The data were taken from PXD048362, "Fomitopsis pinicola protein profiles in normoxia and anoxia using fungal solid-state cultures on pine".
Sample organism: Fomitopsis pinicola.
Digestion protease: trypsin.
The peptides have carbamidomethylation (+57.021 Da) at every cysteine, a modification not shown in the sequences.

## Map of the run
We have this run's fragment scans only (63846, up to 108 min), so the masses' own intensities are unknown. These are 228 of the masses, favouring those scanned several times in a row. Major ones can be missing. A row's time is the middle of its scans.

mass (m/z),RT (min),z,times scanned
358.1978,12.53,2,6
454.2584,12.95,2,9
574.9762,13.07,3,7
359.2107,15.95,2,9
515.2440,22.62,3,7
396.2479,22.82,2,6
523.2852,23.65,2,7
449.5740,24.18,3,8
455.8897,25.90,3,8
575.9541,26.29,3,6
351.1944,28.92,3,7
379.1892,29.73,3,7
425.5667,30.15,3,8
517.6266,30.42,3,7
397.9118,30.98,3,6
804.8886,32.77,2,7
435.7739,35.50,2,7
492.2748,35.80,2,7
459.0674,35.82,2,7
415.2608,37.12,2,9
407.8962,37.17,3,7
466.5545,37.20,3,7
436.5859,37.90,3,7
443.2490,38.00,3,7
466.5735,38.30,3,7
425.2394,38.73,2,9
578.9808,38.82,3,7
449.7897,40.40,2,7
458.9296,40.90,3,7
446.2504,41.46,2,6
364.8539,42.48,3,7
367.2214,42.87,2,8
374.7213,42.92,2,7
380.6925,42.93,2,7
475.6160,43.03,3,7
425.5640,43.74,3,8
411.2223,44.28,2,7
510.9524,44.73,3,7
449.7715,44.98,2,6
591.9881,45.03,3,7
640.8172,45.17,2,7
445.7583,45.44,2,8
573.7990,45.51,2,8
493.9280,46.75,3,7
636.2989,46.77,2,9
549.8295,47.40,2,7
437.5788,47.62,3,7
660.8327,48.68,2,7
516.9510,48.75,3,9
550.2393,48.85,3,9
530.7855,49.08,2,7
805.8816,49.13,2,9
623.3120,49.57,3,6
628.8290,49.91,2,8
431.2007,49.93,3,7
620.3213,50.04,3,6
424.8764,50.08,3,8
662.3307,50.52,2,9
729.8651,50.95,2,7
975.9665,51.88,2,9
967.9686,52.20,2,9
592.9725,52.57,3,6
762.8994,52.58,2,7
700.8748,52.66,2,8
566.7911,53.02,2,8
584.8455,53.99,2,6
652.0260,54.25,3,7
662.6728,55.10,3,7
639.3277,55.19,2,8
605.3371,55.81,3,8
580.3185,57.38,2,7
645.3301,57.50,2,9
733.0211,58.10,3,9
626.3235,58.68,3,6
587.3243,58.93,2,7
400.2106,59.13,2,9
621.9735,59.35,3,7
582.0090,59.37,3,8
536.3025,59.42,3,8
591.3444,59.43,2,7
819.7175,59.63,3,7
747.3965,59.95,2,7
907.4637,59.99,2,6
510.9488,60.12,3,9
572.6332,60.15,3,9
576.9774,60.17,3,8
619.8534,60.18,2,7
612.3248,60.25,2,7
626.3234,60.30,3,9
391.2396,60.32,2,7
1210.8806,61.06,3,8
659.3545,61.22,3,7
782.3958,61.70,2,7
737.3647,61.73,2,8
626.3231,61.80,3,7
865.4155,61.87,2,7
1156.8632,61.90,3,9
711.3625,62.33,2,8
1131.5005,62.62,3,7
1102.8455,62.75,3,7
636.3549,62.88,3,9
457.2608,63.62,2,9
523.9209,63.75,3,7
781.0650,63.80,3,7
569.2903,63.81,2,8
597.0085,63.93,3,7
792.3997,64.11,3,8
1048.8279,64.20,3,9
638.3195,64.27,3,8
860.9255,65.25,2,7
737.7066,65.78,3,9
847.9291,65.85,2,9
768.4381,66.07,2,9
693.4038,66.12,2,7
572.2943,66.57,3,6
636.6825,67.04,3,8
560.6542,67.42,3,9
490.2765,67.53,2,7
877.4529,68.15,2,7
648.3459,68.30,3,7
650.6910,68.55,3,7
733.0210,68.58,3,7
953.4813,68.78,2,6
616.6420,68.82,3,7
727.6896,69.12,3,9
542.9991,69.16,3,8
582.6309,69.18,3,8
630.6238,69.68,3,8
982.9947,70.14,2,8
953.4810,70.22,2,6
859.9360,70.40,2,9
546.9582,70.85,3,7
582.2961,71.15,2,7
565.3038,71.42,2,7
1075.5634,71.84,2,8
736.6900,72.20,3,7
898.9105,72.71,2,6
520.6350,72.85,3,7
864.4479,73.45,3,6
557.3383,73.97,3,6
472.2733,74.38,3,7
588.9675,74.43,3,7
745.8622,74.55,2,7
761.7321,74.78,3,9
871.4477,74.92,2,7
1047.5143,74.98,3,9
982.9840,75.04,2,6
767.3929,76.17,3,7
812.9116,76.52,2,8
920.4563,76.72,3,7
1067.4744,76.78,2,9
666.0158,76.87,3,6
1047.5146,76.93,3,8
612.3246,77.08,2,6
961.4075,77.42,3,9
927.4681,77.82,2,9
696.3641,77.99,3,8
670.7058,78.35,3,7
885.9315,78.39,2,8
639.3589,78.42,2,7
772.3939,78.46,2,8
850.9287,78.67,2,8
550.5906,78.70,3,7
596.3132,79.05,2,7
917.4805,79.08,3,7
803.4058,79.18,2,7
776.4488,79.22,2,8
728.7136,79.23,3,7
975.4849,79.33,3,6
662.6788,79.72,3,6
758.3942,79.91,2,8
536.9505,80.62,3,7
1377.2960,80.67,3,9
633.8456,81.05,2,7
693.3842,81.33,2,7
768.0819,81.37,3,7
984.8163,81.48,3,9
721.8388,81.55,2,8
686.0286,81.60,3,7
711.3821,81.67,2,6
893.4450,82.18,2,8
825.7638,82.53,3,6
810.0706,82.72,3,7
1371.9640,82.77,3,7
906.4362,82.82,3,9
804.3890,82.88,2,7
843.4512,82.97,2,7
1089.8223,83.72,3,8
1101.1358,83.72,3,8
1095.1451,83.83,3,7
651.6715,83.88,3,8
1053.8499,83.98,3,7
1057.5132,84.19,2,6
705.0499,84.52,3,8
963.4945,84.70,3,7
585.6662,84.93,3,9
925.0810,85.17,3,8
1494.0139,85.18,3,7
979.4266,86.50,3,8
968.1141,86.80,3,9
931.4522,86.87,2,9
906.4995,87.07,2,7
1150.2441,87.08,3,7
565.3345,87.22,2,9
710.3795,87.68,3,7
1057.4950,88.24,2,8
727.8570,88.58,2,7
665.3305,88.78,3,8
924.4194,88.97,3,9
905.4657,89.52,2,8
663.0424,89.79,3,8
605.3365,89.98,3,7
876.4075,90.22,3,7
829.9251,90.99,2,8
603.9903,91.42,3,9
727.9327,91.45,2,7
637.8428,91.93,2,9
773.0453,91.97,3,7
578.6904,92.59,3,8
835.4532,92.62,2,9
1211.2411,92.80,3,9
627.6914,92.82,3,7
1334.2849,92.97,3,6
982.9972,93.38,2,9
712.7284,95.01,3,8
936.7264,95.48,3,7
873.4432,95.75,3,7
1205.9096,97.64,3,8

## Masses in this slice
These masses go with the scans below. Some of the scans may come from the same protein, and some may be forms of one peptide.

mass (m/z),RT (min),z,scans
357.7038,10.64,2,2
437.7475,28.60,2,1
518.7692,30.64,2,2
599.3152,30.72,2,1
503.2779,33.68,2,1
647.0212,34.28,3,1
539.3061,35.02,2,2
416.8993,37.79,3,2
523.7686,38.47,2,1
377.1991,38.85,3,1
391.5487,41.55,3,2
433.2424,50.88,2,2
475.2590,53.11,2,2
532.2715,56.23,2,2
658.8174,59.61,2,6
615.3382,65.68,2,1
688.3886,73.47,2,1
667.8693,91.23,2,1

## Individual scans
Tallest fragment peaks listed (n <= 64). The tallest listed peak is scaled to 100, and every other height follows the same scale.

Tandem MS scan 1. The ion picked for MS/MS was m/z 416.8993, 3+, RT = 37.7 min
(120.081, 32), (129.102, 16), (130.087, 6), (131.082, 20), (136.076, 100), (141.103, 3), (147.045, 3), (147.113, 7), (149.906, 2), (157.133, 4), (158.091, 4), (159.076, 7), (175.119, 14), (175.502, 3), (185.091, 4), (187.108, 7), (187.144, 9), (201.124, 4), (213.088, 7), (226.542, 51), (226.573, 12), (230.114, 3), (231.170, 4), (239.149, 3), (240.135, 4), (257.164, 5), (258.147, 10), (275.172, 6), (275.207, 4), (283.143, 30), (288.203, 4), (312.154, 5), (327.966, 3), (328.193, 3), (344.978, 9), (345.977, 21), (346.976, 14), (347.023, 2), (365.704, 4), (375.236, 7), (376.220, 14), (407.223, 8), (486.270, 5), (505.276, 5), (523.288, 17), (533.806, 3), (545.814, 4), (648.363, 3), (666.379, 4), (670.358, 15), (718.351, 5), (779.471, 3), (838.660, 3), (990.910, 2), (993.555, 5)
Hits:
* SAPDVIEYVKK - 99%
Source protein: Importin N-terminal domain-containing protein (FOMPIDRAFT_1023791, S8E6X2, Fomitopsis schrenkii)
Marked peaks:
ion	m/z
y(1)-H2O	129.102
y(1)-NH3	130.087
a(2)	131.082
imm Y	136.076
y(1)	147.113
b(2)	159.076
y(2)	275.207
internal-PDV	312.154
y(9)(2+)	545.814
y(5)-H2O	648.363
y(5)	666.379
y(6)	779.471
y(8)	993.555

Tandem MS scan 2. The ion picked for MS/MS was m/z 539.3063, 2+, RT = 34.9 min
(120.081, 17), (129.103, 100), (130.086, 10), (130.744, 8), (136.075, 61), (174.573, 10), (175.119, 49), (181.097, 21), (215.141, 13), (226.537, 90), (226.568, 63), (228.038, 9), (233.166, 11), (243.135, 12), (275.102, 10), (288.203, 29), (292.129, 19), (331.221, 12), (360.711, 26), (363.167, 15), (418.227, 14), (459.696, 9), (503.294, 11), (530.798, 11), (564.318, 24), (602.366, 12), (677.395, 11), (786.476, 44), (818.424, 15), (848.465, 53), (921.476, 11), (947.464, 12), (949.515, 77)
Hits:
* KTNGIFELR - 99%
Source protein: SCP2 domain-containing protein (FOMPIDRAFT_1029896, S8FIZ7, Fomitopsis schrenkii)
Marked peaks:
ion	m/z
imm F	120.081
y(1)	175.119
y(2)	288.203
precursor-NH3(2+)	530.798
y(4)	564.318
y(5)	677.395
y(7)	848.465
y(8)	949.515

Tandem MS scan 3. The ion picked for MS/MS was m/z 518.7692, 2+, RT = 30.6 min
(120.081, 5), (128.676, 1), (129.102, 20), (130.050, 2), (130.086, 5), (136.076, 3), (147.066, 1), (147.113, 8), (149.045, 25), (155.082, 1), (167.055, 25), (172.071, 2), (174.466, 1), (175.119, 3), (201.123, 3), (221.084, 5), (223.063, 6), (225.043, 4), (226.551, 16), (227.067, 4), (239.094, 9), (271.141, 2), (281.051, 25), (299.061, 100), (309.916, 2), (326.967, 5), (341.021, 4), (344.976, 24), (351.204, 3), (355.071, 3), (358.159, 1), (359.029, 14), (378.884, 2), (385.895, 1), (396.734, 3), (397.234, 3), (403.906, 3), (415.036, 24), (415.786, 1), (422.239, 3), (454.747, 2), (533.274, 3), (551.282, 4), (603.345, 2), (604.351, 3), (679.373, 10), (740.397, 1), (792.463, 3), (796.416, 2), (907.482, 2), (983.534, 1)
Hits:
* [Acetyl]-SDIKEAGFK - 90%
Source protein: SCP2 domain-containing protein (FOMPIDRAFT_1029896, S8FIZ7, Fomitopsis schrenkii)
Marked peaks:
ion	m/z
imm F	120.081
y(1)-H2O	129.102
b(1)	130.050
y(1)-NH3	130.086
y(1)	147.113
b(2)-H2O	227.067
y(3)	351.204
b(3)	358.159
y(7)(2+)	396.734
y(4)	422.239
y(5)-H2O	533.274
y(5)	551.282
y(6)	679.373
y(7)	792.463
y(8)	907.482

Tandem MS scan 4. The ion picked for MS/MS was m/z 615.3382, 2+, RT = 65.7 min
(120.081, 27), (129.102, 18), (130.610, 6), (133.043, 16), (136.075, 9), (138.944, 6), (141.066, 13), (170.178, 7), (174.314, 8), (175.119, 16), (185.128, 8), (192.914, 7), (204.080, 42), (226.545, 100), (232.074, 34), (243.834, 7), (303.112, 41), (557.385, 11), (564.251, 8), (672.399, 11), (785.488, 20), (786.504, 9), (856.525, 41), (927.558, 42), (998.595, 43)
Hits:
* CAAAALDVLAVR - 99%
Source protein: Importin N-terminal domain-containing protein (FOMPIDRAFT_1023791, S8E6X2, Fomitopsis schrenkii)
Marked peaks:
ion	m/z
a(1)	133.043
y(1)	175.119
internal-AL	185.128
a(2)	204.080
b(2)	232.074
b(3)	303.112
y(5)	557.385
y(6)	672.399
y(7)	785.488
y(8)	856.525
y(9)	927.558
y(10)	998.595

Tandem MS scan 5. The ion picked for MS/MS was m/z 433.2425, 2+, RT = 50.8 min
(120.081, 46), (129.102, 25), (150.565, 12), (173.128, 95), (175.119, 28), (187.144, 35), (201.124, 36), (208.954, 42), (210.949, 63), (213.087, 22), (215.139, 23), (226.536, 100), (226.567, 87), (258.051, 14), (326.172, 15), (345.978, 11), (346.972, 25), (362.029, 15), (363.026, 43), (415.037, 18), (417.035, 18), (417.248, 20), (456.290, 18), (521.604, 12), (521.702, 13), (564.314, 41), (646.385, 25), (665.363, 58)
Hits:
* SLTFLER - 95%
Source protein: F-box domain-containing protein (FOMPIDRAFT_1085927, S8E904, Fomitopsis schrenkii)
Marked peaks:
ion	m/z
imm F	120.081
a(2)	173.128
y(1)	175.119
b(2)	201.124
y(3)	417.248
y(4)	564.314
y(5)	665.363

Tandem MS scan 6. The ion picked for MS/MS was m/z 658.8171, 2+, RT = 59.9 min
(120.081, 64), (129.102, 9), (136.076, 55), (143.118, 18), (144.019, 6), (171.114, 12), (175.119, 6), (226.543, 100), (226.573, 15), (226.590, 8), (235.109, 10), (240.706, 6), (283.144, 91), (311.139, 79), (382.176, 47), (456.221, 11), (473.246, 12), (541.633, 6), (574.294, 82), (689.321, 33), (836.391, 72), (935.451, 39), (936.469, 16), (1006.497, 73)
Hits:
* FYAVFDTPNSR - 99%
Source protein: Acid protease (DAEQUDRAFT_788898, A0A165PWS0, Daedalea quercina)
Marked peaks:
ion	m/z
imm F	120.081
imm Y	136.076
internal-AV-CO	143.118
internal-AV	171.114
y(1)	175.119
internal-YA	235.109
a(2)	283.144
b(2)	311.139
b(3)	382.176
y(4)-NH3	456.221
y(4)	473.246
y(5)	574.294
y(6)	689.321
y(7)	836.391
y(8)	935.451
y(9)	1006.497

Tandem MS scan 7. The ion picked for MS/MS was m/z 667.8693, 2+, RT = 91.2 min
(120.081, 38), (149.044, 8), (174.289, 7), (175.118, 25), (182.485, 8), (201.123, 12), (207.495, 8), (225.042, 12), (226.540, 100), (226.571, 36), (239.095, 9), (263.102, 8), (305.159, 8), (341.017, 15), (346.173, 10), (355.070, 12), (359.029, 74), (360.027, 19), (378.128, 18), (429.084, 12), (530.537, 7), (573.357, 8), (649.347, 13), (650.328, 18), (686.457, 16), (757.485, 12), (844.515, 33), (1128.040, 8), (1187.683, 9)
Hits:
* FDDLSALSLVVR - 99%
Source protein: RRM domain-containing protein (FOMPIDRAFT_1146333, S8EB96, Fomitopsis schrenkii)
Marked peaks:
ion	m/z
imm F	120.081
y(1)	175.118
b(2)	263.102
b(3)	378.128
y(6)	686.457
y(7)	757.485
y(8)	844.515
y(11)	1187.683

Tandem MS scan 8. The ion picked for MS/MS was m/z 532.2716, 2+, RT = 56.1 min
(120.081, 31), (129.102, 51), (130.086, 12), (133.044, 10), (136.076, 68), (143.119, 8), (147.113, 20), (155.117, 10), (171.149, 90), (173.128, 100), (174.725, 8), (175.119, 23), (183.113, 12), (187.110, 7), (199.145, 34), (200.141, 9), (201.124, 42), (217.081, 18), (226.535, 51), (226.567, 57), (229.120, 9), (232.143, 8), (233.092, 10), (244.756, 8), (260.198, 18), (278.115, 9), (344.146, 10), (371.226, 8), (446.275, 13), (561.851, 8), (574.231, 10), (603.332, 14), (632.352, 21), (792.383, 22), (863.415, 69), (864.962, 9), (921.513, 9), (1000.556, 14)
Hits:
* SIACWTLGR - 99%
Source protein: Importin N-terminal domain-containing protein (FOMPIDRAFT_1023791, S8E6X2, Fomitopsis schrenkii)
Marked peaks:
ion	m/z
imm C(cam)	133.044
a(2)	173.128
y(1)	175.119
b(2)-H2O	183.113
b(2)	201.124
y(2)	232.143
y(4)	446.275
y(5)	632.352
y(6)	792.383
y(7)	863.415

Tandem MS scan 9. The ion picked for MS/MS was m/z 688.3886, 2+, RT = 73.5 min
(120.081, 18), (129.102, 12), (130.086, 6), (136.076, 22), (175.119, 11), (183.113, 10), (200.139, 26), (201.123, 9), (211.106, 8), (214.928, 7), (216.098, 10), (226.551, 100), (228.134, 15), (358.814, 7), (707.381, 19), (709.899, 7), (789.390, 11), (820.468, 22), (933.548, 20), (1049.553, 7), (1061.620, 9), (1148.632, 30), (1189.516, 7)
Hits:
* NLSQIIYQQLR - 99%
Source protein: Enoyl reductase (ER) domain-containing protein (FOMPIDRAFT_1134389, S8DLP2, Fomitopsis schrenkii)
Marked peaks:
ion	m/z
imm Y	136.076
y(1)	175.119
internal-LS-H2O	183.113
a(2)	200.139
internal-LS	201.123
b(2)-NH3	211.106
internal-SQ	216.098
b(2)	228.134
y(5)	707.381
y(6)	820.468
y(7)	933.548
y(8)	1061.620
y(9)	1148.632

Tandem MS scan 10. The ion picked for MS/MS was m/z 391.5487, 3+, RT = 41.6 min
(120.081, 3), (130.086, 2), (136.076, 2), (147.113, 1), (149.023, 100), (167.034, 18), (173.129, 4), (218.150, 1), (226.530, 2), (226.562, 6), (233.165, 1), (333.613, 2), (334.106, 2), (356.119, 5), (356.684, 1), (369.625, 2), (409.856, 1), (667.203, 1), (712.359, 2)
Hits:
* SIFIHDIEAK - 90%
Source protein: K Homology domain-containing protein (FOMPIDRAFT_148739, S8EG84, Fomitopsis schrenkii)
Marked peaks:
ion	m/z
imm F	120.081
y(1)-NH3	130.086
y(1)	147.113
a(2)	173.129
y(2)	218.150
y(6)(2+)	356.684
y(6)	712.359

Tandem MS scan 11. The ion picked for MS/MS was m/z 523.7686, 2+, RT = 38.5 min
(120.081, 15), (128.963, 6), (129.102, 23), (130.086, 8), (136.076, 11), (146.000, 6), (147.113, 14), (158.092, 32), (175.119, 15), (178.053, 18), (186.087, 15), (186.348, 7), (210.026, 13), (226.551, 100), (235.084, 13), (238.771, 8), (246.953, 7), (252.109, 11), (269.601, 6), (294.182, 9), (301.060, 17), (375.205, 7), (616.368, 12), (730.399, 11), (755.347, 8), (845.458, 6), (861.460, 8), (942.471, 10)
Hits:
* NAMNLENLK - 90%
Source protein: K Homology domain-containing protein (FOMPIDRAFT_148739, S8EG84, Fomitopsis schrenkii)
Marked peaks:
ion	m/z
y(1)-H2O	129.102
y(1)-NH3	130.086
y(1)	147.113
a(2)	158.092
b(2)	186.087
y(5)	616.368
y(6)	730.399
y(7)	861.460

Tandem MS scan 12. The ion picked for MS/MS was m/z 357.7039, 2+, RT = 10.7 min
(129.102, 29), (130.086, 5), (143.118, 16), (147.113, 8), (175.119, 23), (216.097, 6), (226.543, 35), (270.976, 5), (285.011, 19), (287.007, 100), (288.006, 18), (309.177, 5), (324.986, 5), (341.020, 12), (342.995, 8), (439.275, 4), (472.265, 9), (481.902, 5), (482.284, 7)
Hits: none found

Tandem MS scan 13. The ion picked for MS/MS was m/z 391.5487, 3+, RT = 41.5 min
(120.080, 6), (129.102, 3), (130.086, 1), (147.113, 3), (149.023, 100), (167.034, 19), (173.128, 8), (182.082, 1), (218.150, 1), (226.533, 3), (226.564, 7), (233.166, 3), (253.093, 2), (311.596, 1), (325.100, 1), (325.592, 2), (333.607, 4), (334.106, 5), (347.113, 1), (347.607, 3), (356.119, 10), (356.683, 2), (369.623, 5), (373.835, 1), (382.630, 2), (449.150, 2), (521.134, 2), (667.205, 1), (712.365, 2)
Same precursor as scan 10 and at about the same time. Shared peaks include that scan's y(1), y(2), y(6) and y(6)(2+).
Hits:
* SIFIHDIEAK - 90%
Source protein: K Homology domain-containing protein (FOMPIDRAFT_148739, S8EG84, Fomitopsis schrenkii)
Marked peaks:
ion	m/z
imm F	120.080
y(1)-H2O	129.102
y(1)-NH3	130.086
y(1)	147.113
a(2)	173.128
y(2)	218.150
y(6)(2+)	356.683
y(6)	712.365

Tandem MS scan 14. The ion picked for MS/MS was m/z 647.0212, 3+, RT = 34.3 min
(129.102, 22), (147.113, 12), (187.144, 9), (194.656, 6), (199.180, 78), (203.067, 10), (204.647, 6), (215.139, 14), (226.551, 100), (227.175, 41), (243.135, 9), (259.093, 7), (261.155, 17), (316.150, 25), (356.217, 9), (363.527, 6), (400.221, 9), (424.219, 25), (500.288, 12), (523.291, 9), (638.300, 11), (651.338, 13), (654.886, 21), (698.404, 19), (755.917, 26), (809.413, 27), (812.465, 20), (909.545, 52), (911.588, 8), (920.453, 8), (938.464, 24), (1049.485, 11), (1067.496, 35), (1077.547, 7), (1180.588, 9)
Hits:
* SDILDSPSSKPALKPEVR - 90%
Source protein: K Homology domain-containing protein (FOMPIDRAFT_148739, S8EG84, Fomitopsis schrenkii)
Marked peaks:
ion	m/z
b(2)	203.067
b(3)	316.150
internal-PSSK	400.221
y(4)	500.288
y(12)(2+)	654.886
y(13)(2+)	698.404
y(14)(2+)	755.917
y(15)(2+)	812.465
y(8)	909.545
b(12)-H2O	1180.588
Likely also present: LLEEGTGAVYNK (2+, m/z 647.34): y(1) 147.113, b(2) 227.175, y(2) 261.155, b(3) 356.217, y(3) 424.219, y(4) 523.291, y(8) 809.413, y(9) 938.464, y(10) 1067.496

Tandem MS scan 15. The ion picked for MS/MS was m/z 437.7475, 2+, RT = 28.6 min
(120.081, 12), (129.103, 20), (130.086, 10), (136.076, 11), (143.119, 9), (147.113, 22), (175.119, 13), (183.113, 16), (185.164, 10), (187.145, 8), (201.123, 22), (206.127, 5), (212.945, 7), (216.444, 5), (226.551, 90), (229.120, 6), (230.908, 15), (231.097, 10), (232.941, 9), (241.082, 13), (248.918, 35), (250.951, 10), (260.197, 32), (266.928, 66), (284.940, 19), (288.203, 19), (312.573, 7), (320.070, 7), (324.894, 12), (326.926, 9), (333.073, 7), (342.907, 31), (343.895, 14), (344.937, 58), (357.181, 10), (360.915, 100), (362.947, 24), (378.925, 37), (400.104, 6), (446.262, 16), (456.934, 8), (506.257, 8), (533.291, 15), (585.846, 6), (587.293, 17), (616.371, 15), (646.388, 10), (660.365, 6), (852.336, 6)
Hits:
* EVLSGELK - 85%
* something unlisted - 15%
Source protein: RRM domain-containing protein (FOMPIDRAFT_1146333, S8EB96, Fomitopsis schrenkii)
Marked peaks:
ion	m/z
y(1)-H2O	129.103
y(1)-NH3	130.086
y(1)	147.113
a(2)	201.123
b(2)	229.120
y(2)	260.197
y(4)	446.262
y(5)	533.291
y(6)	646.388

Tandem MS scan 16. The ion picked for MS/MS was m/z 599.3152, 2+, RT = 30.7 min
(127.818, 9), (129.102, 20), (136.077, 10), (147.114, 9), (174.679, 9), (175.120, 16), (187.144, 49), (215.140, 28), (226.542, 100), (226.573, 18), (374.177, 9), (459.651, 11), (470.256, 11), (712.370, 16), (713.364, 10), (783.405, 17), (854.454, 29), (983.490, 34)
Hits:
* TLEAALESAHR - 99%
Source protein: Enoyl reductase (ER) domain-containing protein (FOMPIDRAFT_1134389, S8DLP2, Fomitopsis schrenkii)
Marked peaks:
ion	m/z
y(1)	175.120
a(2)	187.144
b(2)	215.140
y(4)	470.256
y(6)	712.370
y(7)	783.405
y(8)	854.454
y(9)	983.490

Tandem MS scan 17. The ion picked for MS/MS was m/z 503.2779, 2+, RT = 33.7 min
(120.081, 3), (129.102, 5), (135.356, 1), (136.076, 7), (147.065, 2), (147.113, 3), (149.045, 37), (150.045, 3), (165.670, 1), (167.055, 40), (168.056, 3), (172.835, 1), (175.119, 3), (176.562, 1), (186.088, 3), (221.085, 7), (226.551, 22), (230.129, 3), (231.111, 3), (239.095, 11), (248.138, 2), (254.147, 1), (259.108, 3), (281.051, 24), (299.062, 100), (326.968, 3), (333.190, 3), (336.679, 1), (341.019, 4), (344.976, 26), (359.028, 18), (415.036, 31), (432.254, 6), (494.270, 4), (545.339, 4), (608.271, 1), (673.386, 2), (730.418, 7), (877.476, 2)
Hits:
* QFGQIVSAR - 90%
Source protein: RRM domain-containing protein (FOMPIDRAFT_1146333, S8EB96, Fomitopsis schrenkii)
Marked peaks:
ion	m/z
imm F	120.081
y(1)	175.119
a(2)	248.138
b(2)-NH3	259.108
y(3)	333.190
y(4)	432.254
precursor-H2O(2+)	494.270
y(5)	545.339
y(7)	730.418
y(8)	877.476

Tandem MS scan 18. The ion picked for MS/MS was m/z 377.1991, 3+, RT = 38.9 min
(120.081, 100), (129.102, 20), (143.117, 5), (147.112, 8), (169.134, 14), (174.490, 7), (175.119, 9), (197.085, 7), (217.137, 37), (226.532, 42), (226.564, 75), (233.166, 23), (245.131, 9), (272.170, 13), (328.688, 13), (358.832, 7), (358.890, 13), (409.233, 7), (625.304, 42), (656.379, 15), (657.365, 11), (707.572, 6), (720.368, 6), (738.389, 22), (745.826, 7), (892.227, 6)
Hits:
* FLMLSEHPR - 99%
Source protein: Importin N-terminal domain-containing protein (FOMPIDRAFT_1023791, S8E6X2, Fomitopsis schrenkii)
Marked peaks:
ion	m/z
imm F	120.081
y(1)	175.119
internal-LM-CO	217.137
a(2)	233.166
internal-LM	245.131
y(2)	272.170
y(3)	409.233
y(5)	625.304
y(6)-H2O	720.368
y(6)	738.389

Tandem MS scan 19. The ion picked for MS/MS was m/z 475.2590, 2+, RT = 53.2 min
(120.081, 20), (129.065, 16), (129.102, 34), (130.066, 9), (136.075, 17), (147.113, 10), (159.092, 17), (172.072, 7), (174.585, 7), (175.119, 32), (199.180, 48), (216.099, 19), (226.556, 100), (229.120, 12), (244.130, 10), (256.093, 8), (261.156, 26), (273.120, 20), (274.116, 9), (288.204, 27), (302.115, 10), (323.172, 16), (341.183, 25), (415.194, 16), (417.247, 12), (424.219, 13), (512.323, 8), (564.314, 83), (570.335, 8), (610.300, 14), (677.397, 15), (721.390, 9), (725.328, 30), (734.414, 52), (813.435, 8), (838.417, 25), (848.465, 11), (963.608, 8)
Against scan 2, the neutral mass is about 128.09 Da lighter. Shared peaks include scan 2's y(1), y(2), y(4), y(5) and y(7).
Hits:
* TNGIFELR - 99%
Source protein: SCP2 domain-containing protein (FOMPIDRAFT_1029896, S8FIZ7, Fomitopsis schrenkii)
Marked peaks:
ion	m/z
imm F	120.081
y(1)	175.119
b(2)	216.099
b(3)-NH3	256.093
b(3)	273.120
y(2)	288.204
y(3)	417.247
y(4)	564.314
y(5)	677.397
y(6)	734.414
y(7)	848.465

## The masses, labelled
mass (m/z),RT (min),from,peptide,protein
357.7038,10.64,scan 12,unassigned,-
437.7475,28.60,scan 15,EVLSGELK,RRM domain-containing protein (S8EB96)
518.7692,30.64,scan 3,[Acetyl]-SDIKEAGFK,SCP2 domain-containing protein (S8FIZ7)
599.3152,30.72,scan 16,TLEAALESAHR,Enoyl reductase (ER) domain-containing protein (S8DLP2)
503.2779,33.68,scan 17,QFGQIVSAR,RRM domain-containing protein (S8EB96)
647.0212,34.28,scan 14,SDILDSPSSKPALKPEVR,K Homology domain-containing protein (S8EG84)
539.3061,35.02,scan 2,KTNGIFELR,SCP2 domain-containing protein (S8FIZ7)
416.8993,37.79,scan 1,SAPDVIEYVKK,Importin N-terminal domain-containing protein (S8E6X2)
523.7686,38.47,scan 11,NAMNLENLK,K Homology domain-containing protein (S8EG84)
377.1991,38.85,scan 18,FLMLSEHPR,Importin N-terminal domain-containing protein (S8E6X2)
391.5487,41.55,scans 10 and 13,SIFIHDIEAK,K Homology domain-containing protein (S8EG84)
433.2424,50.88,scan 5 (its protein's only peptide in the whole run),SLTFLER,F-box domain-containing protein (S8E904) (rests on one peptide)
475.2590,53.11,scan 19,TNGIFELR,SCP2 domain-containing protein (S8FIZ7)
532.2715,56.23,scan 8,SIACWTLGR,Importin N-terminal domain-containing protein (S8E6X2)
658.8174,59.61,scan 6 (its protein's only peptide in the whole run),FYAVFDTPNSR,Acid protease (A0A165PWS0) (rests on one peptide)
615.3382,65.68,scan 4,CAAAALDVLAVR,Importin N-terminal domain-containing protein (S8E6X2)
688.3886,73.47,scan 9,NLSQIIYQQLR,Enoyl reductase (ER) domain-containing protein (S8DLP2)
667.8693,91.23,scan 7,FDDLSALSLVVR,RRM domain-containing protein (S8EB96)

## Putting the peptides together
- Scans 1, 4, 8 and 18: 4 peptides of Importin N-terminal domain-containing protein (FOMPIDRAFT_1023791, S8E6X2, Fomitopsis schrenkii). These scans cover residues 82-92, 179-187, 395-406 and 473-481 of its 918 residues.
- Scans 2, 3 and 19: 3 peptides of SCP2 domain-containing protein (FOMPIDRAFT_1029896, S8FIZ7, Fomitopsis schrenkii). These scans cover residues 2-10 and 36-44 of its 129 residues.
- Scans 7, 15 and 17: 3 peptides of RRM domain-containing protein (FOMPIDRAFT_1146333, S8EB96, Fomitopsis schrenkii). These scans cover residues 285-293, 428-439 and 441-448 of its 785 residues.
- Scans 9 and 16: 2 peptides of Enoyl reductase (ER) domain-containing protein (FOMPIDRAFT_1134389, S8DLP2, Fomitopsis schrenkii). These scans cover residues 241-251 and 273-283 of its 350 residues.
- Scans 10, 11, 13 and 14: 3 peptides of K Homology domain-containing protein (FOMPIDRAFT_148739, S8EG84, Fomitopsis schrenkii). These scans cover residues 126-143, 590-598 and 632-641 of its 1009 residues.